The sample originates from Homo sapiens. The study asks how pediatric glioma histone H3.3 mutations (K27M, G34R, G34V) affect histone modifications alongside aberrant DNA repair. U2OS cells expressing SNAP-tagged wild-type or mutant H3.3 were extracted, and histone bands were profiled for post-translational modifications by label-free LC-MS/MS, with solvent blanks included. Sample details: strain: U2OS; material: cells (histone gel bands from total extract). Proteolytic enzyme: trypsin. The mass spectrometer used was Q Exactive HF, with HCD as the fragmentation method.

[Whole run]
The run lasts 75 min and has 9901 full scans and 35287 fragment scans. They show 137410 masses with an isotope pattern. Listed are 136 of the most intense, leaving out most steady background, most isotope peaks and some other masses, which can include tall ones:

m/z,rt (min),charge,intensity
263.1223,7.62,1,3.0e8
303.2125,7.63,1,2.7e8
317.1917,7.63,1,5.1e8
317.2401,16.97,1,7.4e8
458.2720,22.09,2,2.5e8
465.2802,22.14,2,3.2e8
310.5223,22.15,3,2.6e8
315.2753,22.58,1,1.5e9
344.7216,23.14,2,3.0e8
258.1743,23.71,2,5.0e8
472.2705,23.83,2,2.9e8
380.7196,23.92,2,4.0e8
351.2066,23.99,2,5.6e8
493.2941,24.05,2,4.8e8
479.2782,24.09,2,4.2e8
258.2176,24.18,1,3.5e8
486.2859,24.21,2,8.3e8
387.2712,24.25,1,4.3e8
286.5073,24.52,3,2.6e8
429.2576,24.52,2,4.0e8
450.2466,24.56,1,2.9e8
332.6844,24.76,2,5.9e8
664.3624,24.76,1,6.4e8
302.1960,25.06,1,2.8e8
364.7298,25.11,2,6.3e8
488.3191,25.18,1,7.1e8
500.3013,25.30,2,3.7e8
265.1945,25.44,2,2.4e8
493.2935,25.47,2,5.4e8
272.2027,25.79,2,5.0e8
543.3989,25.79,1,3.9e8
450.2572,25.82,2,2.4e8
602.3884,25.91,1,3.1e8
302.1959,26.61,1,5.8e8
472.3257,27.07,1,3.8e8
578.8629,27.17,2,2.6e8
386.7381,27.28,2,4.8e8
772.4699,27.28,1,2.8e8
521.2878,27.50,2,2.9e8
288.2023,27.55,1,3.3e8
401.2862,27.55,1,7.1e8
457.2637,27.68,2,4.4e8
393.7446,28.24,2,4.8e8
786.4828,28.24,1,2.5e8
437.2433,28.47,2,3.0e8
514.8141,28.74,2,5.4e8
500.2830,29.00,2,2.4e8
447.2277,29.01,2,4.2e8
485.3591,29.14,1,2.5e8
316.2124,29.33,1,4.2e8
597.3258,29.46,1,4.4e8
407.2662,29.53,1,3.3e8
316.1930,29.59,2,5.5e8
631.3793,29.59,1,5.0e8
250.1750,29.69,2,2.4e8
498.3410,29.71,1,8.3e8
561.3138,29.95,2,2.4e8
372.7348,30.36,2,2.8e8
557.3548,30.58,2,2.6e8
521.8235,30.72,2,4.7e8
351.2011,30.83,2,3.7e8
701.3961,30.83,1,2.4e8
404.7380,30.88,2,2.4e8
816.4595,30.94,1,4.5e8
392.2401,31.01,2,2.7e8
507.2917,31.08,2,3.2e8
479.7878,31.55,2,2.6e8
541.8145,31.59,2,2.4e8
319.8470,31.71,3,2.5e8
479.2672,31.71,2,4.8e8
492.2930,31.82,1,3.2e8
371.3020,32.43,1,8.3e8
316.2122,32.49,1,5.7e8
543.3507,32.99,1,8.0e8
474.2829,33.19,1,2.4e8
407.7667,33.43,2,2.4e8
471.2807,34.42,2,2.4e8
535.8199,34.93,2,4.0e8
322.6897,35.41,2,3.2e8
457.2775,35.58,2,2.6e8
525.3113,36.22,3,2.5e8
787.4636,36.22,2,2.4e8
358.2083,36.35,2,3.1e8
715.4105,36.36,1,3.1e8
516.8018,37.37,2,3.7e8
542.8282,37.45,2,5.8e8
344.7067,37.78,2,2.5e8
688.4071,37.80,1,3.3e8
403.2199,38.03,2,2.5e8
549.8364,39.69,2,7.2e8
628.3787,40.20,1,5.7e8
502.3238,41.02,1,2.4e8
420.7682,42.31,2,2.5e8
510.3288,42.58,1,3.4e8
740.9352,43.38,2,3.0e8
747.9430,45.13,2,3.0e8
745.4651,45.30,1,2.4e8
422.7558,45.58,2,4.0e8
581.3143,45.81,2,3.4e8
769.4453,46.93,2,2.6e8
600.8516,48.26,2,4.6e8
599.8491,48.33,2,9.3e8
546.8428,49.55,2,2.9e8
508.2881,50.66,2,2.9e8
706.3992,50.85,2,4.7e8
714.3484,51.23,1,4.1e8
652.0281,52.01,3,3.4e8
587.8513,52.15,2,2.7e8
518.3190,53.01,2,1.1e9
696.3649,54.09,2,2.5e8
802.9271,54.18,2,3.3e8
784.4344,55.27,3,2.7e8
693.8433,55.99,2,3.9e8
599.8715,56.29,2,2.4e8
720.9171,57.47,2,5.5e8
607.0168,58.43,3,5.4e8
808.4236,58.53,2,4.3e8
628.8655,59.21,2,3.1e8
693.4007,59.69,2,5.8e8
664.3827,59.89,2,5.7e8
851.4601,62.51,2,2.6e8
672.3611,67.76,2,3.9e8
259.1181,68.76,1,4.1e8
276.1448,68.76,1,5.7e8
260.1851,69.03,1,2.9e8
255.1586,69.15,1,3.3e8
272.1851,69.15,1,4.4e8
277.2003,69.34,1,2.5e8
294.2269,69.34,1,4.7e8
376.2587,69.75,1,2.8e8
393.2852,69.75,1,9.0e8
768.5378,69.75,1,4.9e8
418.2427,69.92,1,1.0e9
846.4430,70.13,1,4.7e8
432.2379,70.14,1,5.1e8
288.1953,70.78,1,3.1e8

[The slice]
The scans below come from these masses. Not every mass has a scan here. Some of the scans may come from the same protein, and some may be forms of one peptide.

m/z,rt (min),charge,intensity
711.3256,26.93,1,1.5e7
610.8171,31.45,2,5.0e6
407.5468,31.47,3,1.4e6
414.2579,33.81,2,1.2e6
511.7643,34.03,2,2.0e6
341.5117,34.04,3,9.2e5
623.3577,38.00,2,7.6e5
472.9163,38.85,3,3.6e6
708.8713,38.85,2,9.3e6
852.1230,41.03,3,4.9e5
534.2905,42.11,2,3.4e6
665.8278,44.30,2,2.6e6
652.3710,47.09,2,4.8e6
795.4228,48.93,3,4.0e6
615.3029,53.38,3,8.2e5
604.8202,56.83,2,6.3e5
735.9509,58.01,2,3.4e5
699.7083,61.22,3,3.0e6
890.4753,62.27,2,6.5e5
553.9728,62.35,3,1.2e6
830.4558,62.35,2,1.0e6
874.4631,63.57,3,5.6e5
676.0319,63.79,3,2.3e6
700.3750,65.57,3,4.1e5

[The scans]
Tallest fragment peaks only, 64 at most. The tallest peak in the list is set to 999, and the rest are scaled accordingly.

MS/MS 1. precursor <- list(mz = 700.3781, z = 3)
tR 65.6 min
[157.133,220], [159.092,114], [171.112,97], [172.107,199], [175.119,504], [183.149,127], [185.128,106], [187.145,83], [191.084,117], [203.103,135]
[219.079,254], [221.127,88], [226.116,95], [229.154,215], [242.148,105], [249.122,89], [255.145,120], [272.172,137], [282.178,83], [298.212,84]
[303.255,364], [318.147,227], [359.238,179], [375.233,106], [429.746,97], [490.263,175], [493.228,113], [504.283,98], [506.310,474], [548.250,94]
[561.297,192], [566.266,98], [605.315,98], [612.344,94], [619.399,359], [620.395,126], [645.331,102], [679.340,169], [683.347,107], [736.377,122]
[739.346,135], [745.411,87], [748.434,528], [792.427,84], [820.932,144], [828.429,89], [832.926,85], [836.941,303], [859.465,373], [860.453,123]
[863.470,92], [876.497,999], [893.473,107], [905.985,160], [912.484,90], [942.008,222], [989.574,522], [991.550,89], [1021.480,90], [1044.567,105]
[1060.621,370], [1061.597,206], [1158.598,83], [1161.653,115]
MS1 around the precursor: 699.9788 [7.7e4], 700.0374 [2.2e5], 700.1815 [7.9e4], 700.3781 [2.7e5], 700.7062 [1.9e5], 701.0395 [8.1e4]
Fragment annotation: y1+ = 175.119, y2+ = 359.238, y3+ = 506.310, y4+ = 619.399, y5+ = 748.434, y6+ = 876.497, y7+ = 989.574, y8+ = 1060.621, y9+ = 1161.653, b2+ = 219.079, b3+ = 318.147, b5+ = 566.266, b6+ = 679.340, b7+ = 736.377, y6-NH3+ = 859.465, y6-H2O++ = 429.746, b5-H2O+ = 548.250, b10-NH3+ = 1021.480, a2+ = 191.084, internal AI-CO = 157.133, internal AV = 171.112, internal AI = 185.128, internal TF-CO = 221.127, internal IQ = 242.148, internal TF = 249.122
What it could be:
#1 M[+15.9949]AVTFIGNSTAIQELFK[+56.0262]R picked at isotope +1, probability 90%

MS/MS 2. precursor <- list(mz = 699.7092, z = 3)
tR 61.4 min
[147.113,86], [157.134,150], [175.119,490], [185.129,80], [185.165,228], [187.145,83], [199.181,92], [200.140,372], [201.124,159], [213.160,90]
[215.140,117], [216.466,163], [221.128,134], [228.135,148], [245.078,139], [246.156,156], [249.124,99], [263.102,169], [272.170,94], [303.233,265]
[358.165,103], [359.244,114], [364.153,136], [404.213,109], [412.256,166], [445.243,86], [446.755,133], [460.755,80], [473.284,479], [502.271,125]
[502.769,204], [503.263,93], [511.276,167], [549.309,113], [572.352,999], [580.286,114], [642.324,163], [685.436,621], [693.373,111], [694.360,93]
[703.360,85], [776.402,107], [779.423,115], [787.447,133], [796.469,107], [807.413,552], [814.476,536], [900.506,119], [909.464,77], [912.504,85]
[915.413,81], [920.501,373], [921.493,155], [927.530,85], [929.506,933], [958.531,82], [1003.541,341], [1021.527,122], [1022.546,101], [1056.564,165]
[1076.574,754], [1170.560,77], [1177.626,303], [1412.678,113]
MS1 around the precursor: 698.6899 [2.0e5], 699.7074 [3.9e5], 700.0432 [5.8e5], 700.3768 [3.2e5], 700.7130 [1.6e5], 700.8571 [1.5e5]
Fragment annotation: y1+ = 175.119, y2+ = 246.156, y3+ = 359.244, y4+ = 473.284, y5+ = 572.352, y6+ = 685.436, y7+ = 814.476, y8+ = 929.506, y9+ = 1076.574, y10+ = 1177.626, b2+ = 228.135, b3+ = 412.256, b4+ = 549.309, b6+ = 693.373, b7+ = 807.413, b7++ = 404.213, b8+ = 920.501, b8++ = 460.755, b9++ = 511.276, b11++ = 642.324, b12+ = 1412.678, y7-H2O+ = 796.469, y12-NH3++ = 694.360, b9-H2O+ = 1003.541, b9-H2O++ = 502.271, b9-NH3++ = 502.769, a2+ = 200.140, a7+ = 779.423, internal IA-CO = 157.134, internal IA = 185.129, internal IV-CO = 185.165, internal IT-CO = 187.145, internal IV = 213.160, internal IT = 215.140, internal TF-CO = 221.128, internal DE = 245.078, internal TF = 249.124, internal FD = 263.102, internal DEI = 358.165, internal TFD = 364.153
What it could be:
#1 NIK[+56.0262]HSGNITFDEIVNIAR, probability 90%

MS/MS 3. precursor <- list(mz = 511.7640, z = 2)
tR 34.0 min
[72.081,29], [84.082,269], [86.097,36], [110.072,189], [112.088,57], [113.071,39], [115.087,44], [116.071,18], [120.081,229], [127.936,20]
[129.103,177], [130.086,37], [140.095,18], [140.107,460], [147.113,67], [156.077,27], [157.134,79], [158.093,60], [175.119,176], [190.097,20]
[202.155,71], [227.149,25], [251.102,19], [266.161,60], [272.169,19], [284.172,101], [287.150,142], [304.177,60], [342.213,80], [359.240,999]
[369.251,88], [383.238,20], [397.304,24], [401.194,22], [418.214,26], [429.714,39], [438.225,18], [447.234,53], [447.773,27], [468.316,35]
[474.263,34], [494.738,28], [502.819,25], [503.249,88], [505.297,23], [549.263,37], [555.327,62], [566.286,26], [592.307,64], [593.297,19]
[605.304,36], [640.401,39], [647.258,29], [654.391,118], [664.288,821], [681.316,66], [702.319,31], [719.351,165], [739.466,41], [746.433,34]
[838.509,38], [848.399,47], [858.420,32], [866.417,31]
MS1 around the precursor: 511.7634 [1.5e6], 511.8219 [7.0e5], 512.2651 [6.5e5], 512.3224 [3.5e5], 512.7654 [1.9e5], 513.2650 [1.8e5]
Fragment annotation: y1+ = 175.119, y2+ = 359.240, y3+ = 474.263, y4+ = 605.304, y5+ = 719.351, y6++ = 438.225, b2+ = 304.177, b3+ = 418.214, b4+ = 549.263, b5+ = 664.288, b6+ = 848.399, y1-NH3+ = 158.093, y2-NH3+ = 342.213, y5-NH3+ = 702.319, y6-NH3+ = 858.420, y6-NH3++ = 429.714, b2-NH3+ = 287.150, b3-NH3+ = 401.194, b5-NH3+ = 647.258, parent-NH3++ = 503.249, imm(R-NH3) = 112.088, imm(F) = 120.081
What it could be:
#1 FRNMDK[+56.0262]R, probability 90%

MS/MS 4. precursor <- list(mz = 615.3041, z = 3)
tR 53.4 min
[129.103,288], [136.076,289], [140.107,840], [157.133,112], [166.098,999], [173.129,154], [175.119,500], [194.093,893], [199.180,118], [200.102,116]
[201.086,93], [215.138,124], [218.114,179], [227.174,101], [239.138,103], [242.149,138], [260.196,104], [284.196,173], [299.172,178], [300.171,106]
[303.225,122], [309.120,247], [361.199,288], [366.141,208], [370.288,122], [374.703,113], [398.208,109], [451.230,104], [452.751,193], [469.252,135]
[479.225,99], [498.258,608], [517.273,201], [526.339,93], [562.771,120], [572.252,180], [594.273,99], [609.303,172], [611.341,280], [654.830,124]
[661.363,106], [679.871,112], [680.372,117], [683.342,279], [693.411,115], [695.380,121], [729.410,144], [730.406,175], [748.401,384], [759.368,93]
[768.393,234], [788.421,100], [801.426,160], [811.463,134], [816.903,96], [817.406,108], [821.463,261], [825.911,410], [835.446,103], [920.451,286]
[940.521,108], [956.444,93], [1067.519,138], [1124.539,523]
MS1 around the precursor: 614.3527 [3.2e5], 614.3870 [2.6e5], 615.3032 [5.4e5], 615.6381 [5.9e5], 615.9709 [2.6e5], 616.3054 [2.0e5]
Fragment annotation: y1+ = 175.119, y2+ = 361.199, y3+ = 498.258, y4+ = 611.341, y5+ = 748.401, y5++ = 374.703, y7+ = 920.451, y8+ = 1067.519, y9+ = 1124.539, y9++ = 562.771, y10++ = 654.830, y11++ = 683.342, y13++ = 768.393, y14-NH3++ = 816.903, parent-H2O+++ = 609.303, internal GK[+56.0262]G = 299.172, y14-NH3++ isotope = 817.406
What it could be:
#1 GHNGLGK[+56.0262]GFGDHIHWR, probability 90%

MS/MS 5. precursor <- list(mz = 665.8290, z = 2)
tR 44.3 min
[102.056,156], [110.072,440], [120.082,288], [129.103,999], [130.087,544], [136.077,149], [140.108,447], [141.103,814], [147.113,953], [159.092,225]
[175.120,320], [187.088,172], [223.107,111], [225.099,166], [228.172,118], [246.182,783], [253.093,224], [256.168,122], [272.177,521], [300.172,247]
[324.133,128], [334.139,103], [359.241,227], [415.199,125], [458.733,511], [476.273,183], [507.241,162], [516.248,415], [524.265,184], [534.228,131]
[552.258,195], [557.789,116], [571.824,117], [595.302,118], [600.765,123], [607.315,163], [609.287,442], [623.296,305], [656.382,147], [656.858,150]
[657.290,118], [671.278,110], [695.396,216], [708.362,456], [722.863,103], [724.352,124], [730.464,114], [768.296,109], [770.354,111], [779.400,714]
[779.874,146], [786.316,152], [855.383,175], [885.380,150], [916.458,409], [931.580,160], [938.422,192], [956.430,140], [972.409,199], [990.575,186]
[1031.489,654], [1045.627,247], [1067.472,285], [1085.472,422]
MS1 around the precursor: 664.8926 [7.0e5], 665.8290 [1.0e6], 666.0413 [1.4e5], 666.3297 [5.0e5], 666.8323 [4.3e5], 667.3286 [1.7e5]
Fragment annotation: y1+ = 147.113, y2+ = 246.182, y4+ = 476.273, y5+ = 607.315, y6+ = 708.362, y7+ = 779.400, y8+ = 916.458, y8++ = 458.733, y9+ = 1031.489, y9++ = 516.248, y10++ = 609.287, b2+ = 300.172, b3+ = 415.199, b4+ = 552.258, b5+ = 623.296, b7+ = 855.383, b8+ = 956.430, b9+ = 1085.472, y1-H2O+ = 129.103, y1-NH3+ = 130.087, y2-H2O+ = 228.172, y9-H2O++ = 507.241, b8-H2O+ = 938.422, b9-H2O+ = 1067.472, a2+ = 272.177, a4+ = 524.265, a5+ = 595.302, internal DH-CO = 225.099, internal DH = 253.093, internal DHA = 324.133, imm(E) = 102.056, imm(H) = 110.072, imm(W) = 159.092
What it could be:
#1 LWDHATMTEVK, probability 99%

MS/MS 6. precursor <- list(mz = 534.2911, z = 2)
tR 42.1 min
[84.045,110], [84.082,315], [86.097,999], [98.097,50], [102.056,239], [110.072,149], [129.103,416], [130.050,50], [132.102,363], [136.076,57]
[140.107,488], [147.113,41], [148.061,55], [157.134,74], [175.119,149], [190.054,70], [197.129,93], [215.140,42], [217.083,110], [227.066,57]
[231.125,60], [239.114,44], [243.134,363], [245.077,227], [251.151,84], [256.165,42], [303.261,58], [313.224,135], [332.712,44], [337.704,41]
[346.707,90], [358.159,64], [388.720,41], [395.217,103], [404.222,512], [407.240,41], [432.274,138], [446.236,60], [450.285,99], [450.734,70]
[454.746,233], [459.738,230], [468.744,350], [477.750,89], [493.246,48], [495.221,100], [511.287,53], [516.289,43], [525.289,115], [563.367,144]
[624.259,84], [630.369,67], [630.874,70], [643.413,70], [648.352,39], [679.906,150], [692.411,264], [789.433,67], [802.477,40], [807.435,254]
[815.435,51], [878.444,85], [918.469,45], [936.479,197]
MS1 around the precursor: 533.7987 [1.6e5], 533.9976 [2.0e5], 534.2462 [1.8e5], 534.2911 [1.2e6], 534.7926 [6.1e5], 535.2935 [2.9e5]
Fragment annotation: y1+ = 132.102, b2+ = 313.224, b3+ = 450.285, b4+ = 563.367, b5+ = 692.411, b5++ = 346.707, b6+ = 807.435, b6++ = 404.222, b7+ = 936.479, b7++ = 468.744, y2-H2O+ = 243.134, y3-H2O+ = 358.159, b3-H2O+ = 432.274, b5-H2O++ = 337.704, b6-H2O+ = 789.433, b6-H2O++ = 395.217, b7-H2O+ = 918.469, b7-H2O++ = 459.738, parent-H2O++ = 525.289, internal ED-CO = 217.083, internal ED-H2O = 227.066, internal ED = 245.077, internal HL = 251.151, internal HLED = 495.221, imm(E-H2O) = 84.045, imm(K-NH3) = 84.082, imm(L/I) = 86.097, imm(E) = 102.056, imm(H) = 110.072
What it could be:
#1 KK[+56.0262]HLEDEL, probability 75%
#2 K[+56.0262]KHLEDEL, probability 15%

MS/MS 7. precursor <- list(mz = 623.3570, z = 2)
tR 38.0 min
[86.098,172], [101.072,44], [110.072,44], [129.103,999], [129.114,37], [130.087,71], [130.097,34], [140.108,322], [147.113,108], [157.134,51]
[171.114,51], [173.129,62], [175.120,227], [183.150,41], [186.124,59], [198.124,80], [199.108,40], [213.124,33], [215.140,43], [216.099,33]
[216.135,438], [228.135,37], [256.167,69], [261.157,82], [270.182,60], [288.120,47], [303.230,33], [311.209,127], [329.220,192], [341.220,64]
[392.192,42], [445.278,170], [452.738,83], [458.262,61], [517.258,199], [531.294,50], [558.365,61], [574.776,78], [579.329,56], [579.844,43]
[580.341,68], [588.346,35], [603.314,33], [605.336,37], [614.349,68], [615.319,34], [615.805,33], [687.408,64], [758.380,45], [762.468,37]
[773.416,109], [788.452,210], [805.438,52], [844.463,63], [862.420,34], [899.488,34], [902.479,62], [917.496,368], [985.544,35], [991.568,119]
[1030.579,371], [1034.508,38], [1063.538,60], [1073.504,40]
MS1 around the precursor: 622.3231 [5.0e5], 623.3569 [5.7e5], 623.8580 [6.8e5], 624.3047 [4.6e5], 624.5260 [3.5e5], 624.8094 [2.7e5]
Fragment annotation: y1+ = 147.113, y2+ = 261.157, y3+ = 445.278, y4+ = 558.365, y5+ = 687.408, y6+ = 788.452, y7+ = 917.496, y8+ = 1030.579, y9++ = 579.844, b2+ = 216.135, b3+ = 329.220, b4+ = 458.262, y1-H2O+ = 129.103, y1-NH3+ = 130.087, y7-H2O+ = 899.488, b2-H2O+ = 198.124, b2-NH3+ = 199.108, b3-H2O+ = 311.209, parent-H2O++ = 614.349, imm(L/I) = 86.098
What it could be:
#1 SKIETEIK[+56.0262]NK, probability 90%

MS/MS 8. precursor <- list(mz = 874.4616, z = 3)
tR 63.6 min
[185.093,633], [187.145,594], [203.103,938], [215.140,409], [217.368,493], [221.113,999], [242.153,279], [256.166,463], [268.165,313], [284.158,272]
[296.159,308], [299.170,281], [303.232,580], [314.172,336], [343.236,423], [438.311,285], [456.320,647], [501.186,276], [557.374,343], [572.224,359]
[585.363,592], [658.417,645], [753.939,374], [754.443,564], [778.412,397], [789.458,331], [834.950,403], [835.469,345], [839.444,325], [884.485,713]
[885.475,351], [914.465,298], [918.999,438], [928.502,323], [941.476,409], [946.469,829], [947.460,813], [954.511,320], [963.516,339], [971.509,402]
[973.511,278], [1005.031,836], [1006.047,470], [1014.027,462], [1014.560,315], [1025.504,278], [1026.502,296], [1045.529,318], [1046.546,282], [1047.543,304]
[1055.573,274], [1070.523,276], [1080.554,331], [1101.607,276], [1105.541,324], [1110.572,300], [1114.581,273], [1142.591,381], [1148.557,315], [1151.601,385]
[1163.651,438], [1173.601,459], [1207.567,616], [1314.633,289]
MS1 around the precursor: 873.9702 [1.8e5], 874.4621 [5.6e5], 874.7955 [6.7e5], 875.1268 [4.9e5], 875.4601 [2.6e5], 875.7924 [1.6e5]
Fragment annotation: y2+ = 221.113, b2+ = 215.140, b3+ = 343.236, b4+ = 456.320, b5+ = 557.374, b6+ = 658.417, b14++ = 778.412, b15++ = 834.950, b16++ = 884.485, b18++ = 963.516, b19++ = 1014.027, b22++ = 1151.601, y2-H2O+ = 203.103, b4-H2O+ = 438.311, b11-H2O+ = 1173.601, b17-H2O++ = 918.999, b18-H2O++ = 954.511, b19-H2O++ = 1005.031, b21-NH3++ = 1114.581, b22-H2O++ = 1142.591, a2+ = 187.145
What it could be:
#1 TLKLTTPTYGDLNHLVSATMSGVTT, probability 90%

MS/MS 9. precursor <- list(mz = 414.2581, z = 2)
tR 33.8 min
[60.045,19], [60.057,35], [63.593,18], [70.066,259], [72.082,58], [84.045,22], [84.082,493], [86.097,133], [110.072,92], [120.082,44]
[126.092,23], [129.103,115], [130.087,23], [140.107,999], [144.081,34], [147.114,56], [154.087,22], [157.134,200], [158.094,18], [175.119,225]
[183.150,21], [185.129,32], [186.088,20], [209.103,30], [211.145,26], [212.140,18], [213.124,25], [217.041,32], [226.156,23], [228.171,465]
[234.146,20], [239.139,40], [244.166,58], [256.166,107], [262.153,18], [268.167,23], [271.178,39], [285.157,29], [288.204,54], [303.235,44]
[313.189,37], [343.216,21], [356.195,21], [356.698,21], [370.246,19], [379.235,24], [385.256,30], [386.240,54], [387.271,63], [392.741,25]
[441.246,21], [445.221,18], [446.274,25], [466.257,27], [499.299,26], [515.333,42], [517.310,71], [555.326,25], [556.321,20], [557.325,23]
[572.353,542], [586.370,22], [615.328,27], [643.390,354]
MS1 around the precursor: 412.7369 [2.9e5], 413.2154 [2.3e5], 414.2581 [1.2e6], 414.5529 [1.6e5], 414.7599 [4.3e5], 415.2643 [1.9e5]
Fragment annotation: y1+ = 175.119, y2+ = 288.204, y3+ = 387.271, y4+ = 515.333, y5+ = 572.353, y6+ = 643.390, b2+ = 256.166, b3+ = 313.189, b4+ = 441.246, y1-NH3+ = 158.094, y2-NH3+ = 271.178, y3-NH3+ = 370.246, y5-NH3+ = 555.326, b2-NH3+ = 239.139, a1+ = 157.134, a2+ = 228.171, internal GQ = 186.088, internal GQV = 285.157, internal AGQV = 356.195, imm(V) = 72.082, imm(Q-NH3) = 84.045, imm(L/I) = 86.097
What it could be:
#1 K[+56.0262]AGQVIR, probability 80%
#2 [+56.0262]-KAGQVIR, probability 10%

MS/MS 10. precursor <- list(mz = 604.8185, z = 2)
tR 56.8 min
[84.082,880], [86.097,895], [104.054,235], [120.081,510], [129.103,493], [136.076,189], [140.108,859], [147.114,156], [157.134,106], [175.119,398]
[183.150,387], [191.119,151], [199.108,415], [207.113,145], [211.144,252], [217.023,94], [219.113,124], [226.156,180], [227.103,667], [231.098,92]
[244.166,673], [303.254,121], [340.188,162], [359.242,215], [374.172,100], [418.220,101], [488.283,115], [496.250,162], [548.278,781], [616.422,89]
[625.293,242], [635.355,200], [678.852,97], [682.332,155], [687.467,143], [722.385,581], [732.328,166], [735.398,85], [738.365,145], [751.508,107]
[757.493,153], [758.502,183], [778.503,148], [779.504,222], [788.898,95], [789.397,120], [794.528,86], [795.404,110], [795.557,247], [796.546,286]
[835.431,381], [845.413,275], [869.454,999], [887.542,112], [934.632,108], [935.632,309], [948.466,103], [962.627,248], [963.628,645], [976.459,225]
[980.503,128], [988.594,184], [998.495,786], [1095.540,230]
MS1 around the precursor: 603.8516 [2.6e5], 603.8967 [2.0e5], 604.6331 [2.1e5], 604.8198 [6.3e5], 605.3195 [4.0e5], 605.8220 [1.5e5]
Fragment annotation: y1+ = 175.119, y2+ = 359.242, y3+ = 488.283, y4+ = 635.355, y5+ = 722.385, y6+ = 869.454, y7+ = 998.495, y8+ = 1095.540, y8++ = 548.278, b2+ = 211.144, b3+ = 340.188, a2+ = 183.150, internal PEF = 374.172, imm(L/I) = 86.097, imm(F) = 120.081
What it could be:
#1 LPEFSFEK[+56.0262]R, probability 90%

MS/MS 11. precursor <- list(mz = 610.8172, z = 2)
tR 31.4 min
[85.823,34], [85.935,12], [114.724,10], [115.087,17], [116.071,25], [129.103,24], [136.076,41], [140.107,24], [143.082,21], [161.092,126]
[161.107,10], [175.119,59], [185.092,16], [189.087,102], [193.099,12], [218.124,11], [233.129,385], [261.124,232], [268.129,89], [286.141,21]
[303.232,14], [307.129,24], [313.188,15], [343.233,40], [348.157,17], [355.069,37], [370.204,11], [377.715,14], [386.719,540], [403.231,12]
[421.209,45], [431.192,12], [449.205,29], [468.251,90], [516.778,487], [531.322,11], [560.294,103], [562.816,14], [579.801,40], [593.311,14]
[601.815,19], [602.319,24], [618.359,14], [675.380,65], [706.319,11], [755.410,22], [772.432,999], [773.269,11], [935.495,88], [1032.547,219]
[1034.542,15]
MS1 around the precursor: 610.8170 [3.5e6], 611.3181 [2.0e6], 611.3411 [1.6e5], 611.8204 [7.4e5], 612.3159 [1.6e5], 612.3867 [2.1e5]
Fragment annotation: y1+ = 175.119, y3+ = 403.231, y4+ = 531.322, y5+ = 618.359, y6+ = 675.380, y7+ = 772.432, y7++ = 386.719, y8+ = 935.495, y8++ = 468.251, y9+ = 1032.547, y9++ = 516.778, y10++ = 560.294, b2+ = 189.087, b3+ = 286.141, b4+ = 449.205, y7-NH3+ = 755.410, y7-H2O++ = 377.715, b3-H2O+ = 268.129, b4-H2O+ = 431.192, a2+ = 161.092, a4+ = 421.209, parent-H2O++ = 601.815, internal SP = 185.092, internal PY-CO = 233.129, internal PY = 261.124, internal SPY = 348.157, imm(Y) = 136.076, parent-H2O++ isotope = 602.319
What it could be:
#1 TSPYPGSKVER, probability 99%

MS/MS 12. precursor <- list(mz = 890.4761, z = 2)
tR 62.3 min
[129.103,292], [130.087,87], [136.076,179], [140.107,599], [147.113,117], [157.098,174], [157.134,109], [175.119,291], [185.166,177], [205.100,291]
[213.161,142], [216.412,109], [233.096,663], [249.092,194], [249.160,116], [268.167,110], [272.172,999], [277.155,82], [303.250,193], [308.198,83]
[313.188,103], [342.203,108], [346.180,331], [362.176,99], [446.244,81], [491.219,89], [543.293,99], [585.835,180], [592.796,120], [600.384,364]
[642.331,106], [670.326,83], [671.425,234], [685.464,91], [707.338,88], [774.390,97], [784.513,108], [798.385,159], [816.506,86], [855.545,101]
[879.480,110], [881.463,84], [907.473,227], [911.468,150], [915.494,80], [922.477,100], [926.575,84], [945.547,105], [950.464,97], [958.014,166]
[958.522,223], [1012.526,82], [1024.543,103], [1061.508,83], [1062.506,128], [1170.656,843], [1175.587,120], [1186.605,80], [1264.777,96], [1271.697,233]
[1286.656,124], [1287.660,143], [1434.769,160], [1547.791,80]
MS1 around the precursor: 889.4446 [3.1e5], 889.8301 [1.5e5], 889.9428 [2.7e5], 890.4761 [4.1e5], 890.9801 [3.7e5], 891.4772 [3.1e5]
Fragment annotation: y1+ = 147.113, y5+ = 685.464, y6+ = 816.506, y7+ = 945.547, y9+ = 1170.656, y9++ = 585.835, y10+ = 1271.697, y11+ = 1434.769, b2+ = 233.096, b3+ = 346.180, b6+ = 707.338, y1-H2O+ = 129.103, y1-NH3+ = 130.087, a2+ = 205.100, parent-H2O++ = 881.463, internal PQEMK[+56.0262] = 670.326, internal PQEMK[+56.0262]Q = 798.385, imm(Y) = 136.076
What it could be:
#1 TMLYTPQEMK[+56.0262]QIIK, probability 90%

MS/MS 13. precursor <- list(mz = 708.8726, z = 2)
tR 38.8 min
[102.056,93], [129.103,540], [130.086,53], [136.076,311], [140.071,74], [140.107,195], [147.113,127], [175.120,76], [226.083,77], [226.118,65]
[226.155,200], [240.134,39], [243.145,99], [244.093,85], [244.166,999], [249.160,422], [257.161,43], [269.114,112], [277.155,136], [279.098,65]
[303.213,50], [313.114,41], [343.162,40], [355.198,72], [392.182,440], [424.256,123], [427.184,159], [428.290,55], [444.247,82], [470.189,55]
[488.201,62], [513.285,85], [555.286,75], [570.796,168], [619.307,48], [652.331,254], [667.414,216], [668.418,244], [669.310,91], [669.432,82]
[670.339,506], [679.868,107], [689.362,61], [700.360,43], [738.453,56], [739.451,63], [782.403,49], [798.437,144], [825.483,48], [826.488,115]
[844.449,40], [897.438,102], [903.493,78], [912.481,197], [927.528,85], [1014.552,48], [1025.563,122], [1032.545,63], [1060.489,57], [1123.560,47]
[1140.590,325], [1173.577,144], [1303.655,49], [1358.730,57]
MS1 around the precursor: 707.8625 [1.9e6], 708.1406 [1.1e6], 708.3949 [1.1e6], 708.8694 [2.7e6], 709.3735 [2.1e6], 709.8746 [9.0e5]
Fragment annotation: y1+ = 147.113, y2+ = 244.166, y4+ = 444.247, y6+ = 670.339, y7+ = 798.437, y8+ = 912.481, y9+ = 1025.563, y9++ = 513.285, y10+ = 1140.590, y10++ = 570.796, y11+ = 1303.655, y11++ = 652.331, b2+ = 277.155, b3+ = 392.182, b5+ = 619.307, b7+ = 844.449, b10+ = 1173.577, y1-H2O+ = 129.103, y1-NH3+ = 130.086, y2-H2O+ = 226.155, y3-H2O+ = 355.198, y10-NH3+ = 1123.560, a2+ = 249.160, parent-NH3++ = 700.360, internal NK = 243.145, internal YD = 279.098, internal DLN = 343.162, internal PEAE = 427.184, imm(E) = 102.056, imm(Y) = 136.076
What it could be:
#1 IYDLNKPEAEPK, probability 99%

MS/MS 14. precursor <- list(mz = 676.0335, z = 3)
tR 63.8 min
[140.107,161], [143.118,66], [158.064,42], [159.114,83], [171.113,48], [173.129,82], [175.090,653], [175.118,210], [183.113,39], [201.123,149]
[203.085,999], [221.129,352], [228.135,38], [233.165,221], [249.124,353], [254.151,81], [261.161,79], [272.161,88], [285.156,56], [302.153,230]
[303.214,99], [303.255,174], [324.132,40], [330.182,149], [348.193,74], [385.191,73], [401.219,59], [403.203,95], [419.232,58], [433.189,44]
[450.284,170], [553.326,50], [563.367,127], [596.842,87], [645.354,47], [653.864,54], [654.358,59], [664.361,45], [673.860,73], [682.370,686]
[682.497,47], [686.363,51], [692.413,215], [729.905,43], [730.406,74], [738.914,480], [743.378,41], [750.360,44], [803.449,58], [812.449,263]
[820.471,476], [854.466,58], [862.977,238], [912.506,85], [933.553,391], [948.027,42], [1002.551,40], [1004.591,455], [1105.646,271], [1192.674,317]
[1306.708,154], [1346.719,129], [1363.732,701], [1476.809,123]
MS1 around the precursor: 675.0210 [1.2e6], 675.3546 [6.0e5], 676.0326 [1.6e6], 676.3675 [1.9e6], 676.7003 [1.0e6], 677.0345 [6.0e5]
Fragment annotation: y1+ = 175.118, y2+ = 303.214, y3+ = 450.284, y4+ = 563.367, y5+ = 692.413, y6+ = 820.471, y7+ = 933.553, y8+ = 1004.591, y9+ = 1105.646, y9++ = 553.326, y10+ = 1192.674, y10++ = 596.842, y11+ = 1306.708, y11++ = 653.864, y12+ = 1363.732, y12++ = 682.370, y13+ = 1476.809, y13++ = 738.914, y14++ = 812.449, y15++ = 862.977, y16++ = 912.506, y17++ = 948.027, b2+ = 203.085, b3+ = 302.153, b4+ = 403.203, y6-NH3+ = 803.449, y12-NH3+ = 1346.719, y12-NH3++ = 673.860, y13-H2O++ = 729.905, y13-NH3++ = 730.406, y15-NH3++ = 854.466, b4-H2O+ = 385.191, b6-H2O+ = 645.354, a2+ = 175.090, internal AV-CO = 143.118, internal AV = 171.113, internal VT-CO = 173.129, internal VT-H2O = 183.113, internal VT = 201.123, internal TF-CO = 221.129, internal FI-CO = 233.165, internal TF = 249.124, internal AVT-H2O = 254.151, internal FI = 261.161, internal AVT = 272.161, internal IGN = 285.156, internal VTF-H2O = 330.182, internal VTF = 348.193, internal AVTF = 419.232
What it could be:
#1 MAVTFIGNSTAIQELFKR, probability 99%

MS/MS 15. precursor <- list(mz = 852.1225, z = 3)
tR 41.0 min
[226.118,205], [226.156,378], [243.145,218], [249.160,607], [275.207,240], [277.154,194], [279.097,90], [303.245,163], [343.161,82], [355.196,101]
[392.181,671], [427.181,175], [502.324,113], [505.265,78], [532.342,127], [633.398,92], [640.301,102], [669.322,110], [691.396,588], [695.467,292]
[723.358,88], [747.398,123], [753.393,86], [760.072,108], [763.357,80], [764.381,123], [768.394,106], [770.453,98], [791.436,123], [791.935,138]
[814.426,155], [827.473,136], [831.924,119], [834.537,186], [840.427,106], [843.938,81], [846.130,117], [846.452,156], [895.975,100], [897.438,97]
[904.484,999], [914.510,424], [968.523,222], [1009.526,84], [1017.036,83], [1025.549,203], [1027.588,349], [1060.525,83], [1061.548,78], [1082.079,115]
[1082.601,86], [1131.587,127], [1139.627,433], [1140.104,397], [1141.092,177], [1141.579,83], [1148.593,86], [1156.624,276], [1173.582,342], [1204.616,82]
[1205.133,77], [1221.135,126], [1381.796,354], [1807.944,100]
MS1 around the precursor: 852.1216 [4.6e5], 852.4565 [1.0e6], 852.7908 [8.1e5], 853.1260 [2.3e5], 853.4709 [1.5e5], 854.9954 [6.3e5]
Against scan 13, this peptide measures about 1137.62 Da heavier. Shared peaks include that scan's b2+, b3+ and b10+. Moved by the same mass, divided by the ion's charge: that scan's y2+ to 1381.796 (y13+ here), y6+ to 1807.944 (y17+ here), y9++ to 1082.079 (y20++ here), y10++ to 1139.627 (y21++ here), y11++ to 1221.135 (y22++ here).
Fragment annotation: y2+ = 275.207, y5+ = 532.342, y6+ = 633.398, y7+ = 770.453, y8+ = 827.473, y9+ = 914.510, y10+ = 1027.588, y11+ = 1156.624, y13+ = 1381.796, y13++ = 691.396, y15++ = 791.436, y17+ = 1807.944, y17++ = 904.484, y18++ = 968.523, y19++ = 1025.549, y20++ = 1082.079, y21++ = 1139.627, y21+++ = 760.072, y22++ = 1221.135, y22+++ = 814.426, b2+ = 277.154, b3+ = 392.181, b4+ = 505.265, b6+ = 747.398, b10+ = 1173.582, b13++ = 764.381, b22++ = 1204.616, y17-NH3++ = 895.975, y19-NH3++ = 1017.036, b21-H2O++ = 1131.587, a2+ = 249.160, parent-H2O+++ = 846.130, parent-NH3+++ = 846.452, internal KP = 226.156, internal NK = 243.145, internal YD = 279.097, internal DLN = 343.161, internal KPE = 355.196, internal PEAE = 427.181, y15++ isotope = 791.935
What it could be:
#1 IYDLNKPEAEPKEISGHTSGIKK, probability 99%

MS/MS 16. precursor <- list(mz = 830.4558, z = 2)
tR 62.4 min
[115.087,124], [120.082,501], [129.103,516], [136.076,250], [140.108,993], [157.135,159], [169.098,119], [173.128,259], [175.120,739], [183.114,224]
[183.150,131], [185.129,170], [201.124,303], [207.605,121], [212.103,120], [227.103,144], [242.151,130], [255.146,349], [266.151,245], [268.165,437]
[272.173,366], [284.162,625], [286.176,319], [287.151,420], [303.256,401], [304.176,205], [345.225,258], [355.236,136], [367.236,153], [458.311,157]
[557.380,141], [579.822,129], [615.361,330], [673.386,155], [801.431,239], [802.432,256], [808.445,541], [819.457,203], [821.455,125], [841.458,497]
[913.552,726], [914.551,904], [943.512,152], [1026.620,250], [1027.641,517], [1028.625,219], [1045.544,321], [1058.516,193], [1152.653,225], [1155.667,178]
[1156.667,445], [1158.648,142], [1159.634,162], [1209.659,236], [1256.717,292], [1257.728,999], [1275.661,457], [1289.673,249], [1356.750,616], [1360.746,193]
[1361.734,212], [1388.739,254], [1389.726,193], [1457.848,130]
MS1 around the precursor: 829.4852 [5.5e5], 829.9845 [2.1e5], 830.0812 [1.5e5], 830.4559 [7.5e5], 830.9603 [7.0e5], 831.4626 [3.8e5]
Fragment annotation: y1+ = 175.120, y2+ = 272.173, y5+ = 615.361, y7+ = 841.458, y10+ = 1152.653, y11+ = 1209.659, y12+ = 1356.750, b2+ = 304.176, b7+ = 819.457, b9+ = 1045.544, b10+ = 1158.648, b10++ = 579.822, b11+ = 1289.673, b12+ = 1388.739, y2-NH3+ = 255.146, b2-NH3+ = 287.151, b7-H2O+ = 801.431, b7-NH3+ = 802.432, a12+ = 1360.746, parent-H2O++ = 821.455, internal GPL = 268.165, imm(F) = 120.082
What it could be:
#1 FRFGPLTPELMVPR, probability 99%

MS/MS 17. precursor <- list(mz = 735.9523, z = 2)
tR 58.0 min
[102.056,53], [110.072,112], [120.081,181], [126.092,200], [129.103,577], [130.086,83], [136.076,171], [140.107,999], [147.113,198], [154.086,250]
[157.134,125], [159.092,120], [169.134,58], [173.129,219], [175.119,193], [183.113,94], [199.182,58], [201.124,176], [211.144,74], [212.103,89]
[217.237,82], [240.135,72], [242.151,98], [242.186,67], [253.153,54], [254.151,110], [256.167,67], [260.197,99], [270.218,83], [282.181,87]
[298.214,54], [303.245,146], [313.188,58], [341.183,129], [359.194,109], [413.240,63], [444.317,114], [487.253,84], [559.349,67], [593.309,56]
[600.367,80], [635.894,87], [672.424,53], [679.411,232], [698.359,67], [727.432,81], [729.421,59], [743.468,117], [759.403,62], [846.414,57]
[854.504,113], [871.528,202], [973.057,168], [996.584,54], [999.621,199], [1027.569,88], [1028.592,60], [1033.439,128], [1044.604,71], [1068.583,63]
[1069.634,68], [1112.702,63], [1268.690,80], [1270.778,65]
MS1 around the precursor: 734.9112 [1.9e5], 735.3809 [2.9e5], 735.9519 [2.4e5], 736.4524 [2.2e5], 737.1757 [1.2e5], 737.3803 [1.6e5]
Fragment annotation: y1+ = 147.113, y2+ = 260.197, y3+ = 444.317, y4+ = 559.349, y5+ = 672.424, y6+ = 743.468, y7+ = 871.528, y8+ = 999.621, y9+ = 1112.702, y11+ = 1270.778, y11++ = 635.894, y12++ = 679.411, b2+ = 201.124, b4+ = 359.194, b6+ = 600.367, b10+ = 1027.569, y1-H2O+ = 129.103, y1-NH3+ = 130.086, y2-H2O+ = 242.186, y7-NH3+ = 854.504, b2-H2O+ = 183.113, b3-H2O+ = 254.151, b4-H2O+ = 341.183, a2+ = 173.129, parent-NH3++ = 727.432, internal QAL = 313.188, internal LDK[+56.0262] = 413.240
What it could be:
#1 ISASLKQALDK[+56.0262]LK, probability 90%

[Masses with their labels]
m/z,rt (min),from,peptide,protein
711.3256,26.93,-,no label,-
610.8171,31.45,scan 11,TSPYPGSKVER,NUDT9
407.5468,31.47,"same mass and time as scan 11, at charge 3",TSPYPGSKVER,NUDT9
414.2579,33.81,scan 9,K[+56.0262]AGQVIR (site uncertain),GDI1
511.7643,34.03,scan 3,FRNMDK[+56.0262]R,ARPC1A
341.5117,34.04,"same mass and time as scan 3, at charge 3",FRNMDK[+56.0262]R,ARPC1A
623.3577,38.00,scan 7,SKIETEIK[+56.0262]NK,CACYBP
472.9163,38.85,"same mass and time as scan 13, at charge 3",IYDLNKPEAEPK,STRAP
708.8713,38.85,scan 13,IYDLNKPEAEPK,STRAP
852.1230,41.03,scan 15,IYDLNKPEAEPKEISGHTSGIKK,STRAP
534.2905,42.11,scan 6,KK[+56.0262]HLEDEL (site uncertain),TXNDC12
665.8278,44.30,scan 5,LWDHATMTEVK,STRAP
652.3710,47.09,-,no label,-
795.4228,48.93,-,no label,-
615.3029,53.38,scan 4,GHNGLGK[+56.0262]GFGDHIHWR,TXNDC12
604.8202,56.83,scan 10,LPEFSFEK[+56.0262]R,LNPK
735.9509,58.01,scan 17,ISASLKQALDK[+56.0262]LK,CHORDC1
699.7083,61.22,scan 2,NIK[+56.0262]HSGNITFDEIVNIAR,RPL12
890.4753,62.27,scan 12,TMLYTPQEMK[+56.0262]QIIK,RUVBL1
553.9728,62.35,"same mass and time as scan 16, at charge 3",FRFGPLTPELMVPR,RFC5
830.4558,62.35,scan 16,FRFGPLTPELMVPR,RFC5
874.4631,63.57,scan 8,TLKLTTPTYGDLNHLVSATMSGVTT,TUBB (or a close relative)
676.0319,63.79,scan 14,MAVTFIGNSTAIQELFKR,TUBB
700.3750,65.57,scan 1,M[+15.9949]AVTFIGNSTAIQELFK[+56.0262]R picked at isotope +1,TUBB

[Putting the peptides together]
- Scans 1, 8 and 14: 2 peptides of Tubulin beta chain (TUBB, P07437). These scans cover residues 214-238 and 363-380 of its 444 residues. 1 of the peptides could also come from a close relative.
- Scans 4 and 6: 2 peptides of Thioredoxin domain-containing protein 12 (TXNDC12, O95881). These scans cover residues 26-41 and 165-172 of its 172 residues.
- Scans 5, 13 and 15: 3 peptides of Serine-threonine kinase receptor-associated protein (STRAP, Q9Y3F4). These scans cover residues 126-148 and 168-178 of its 350 residues.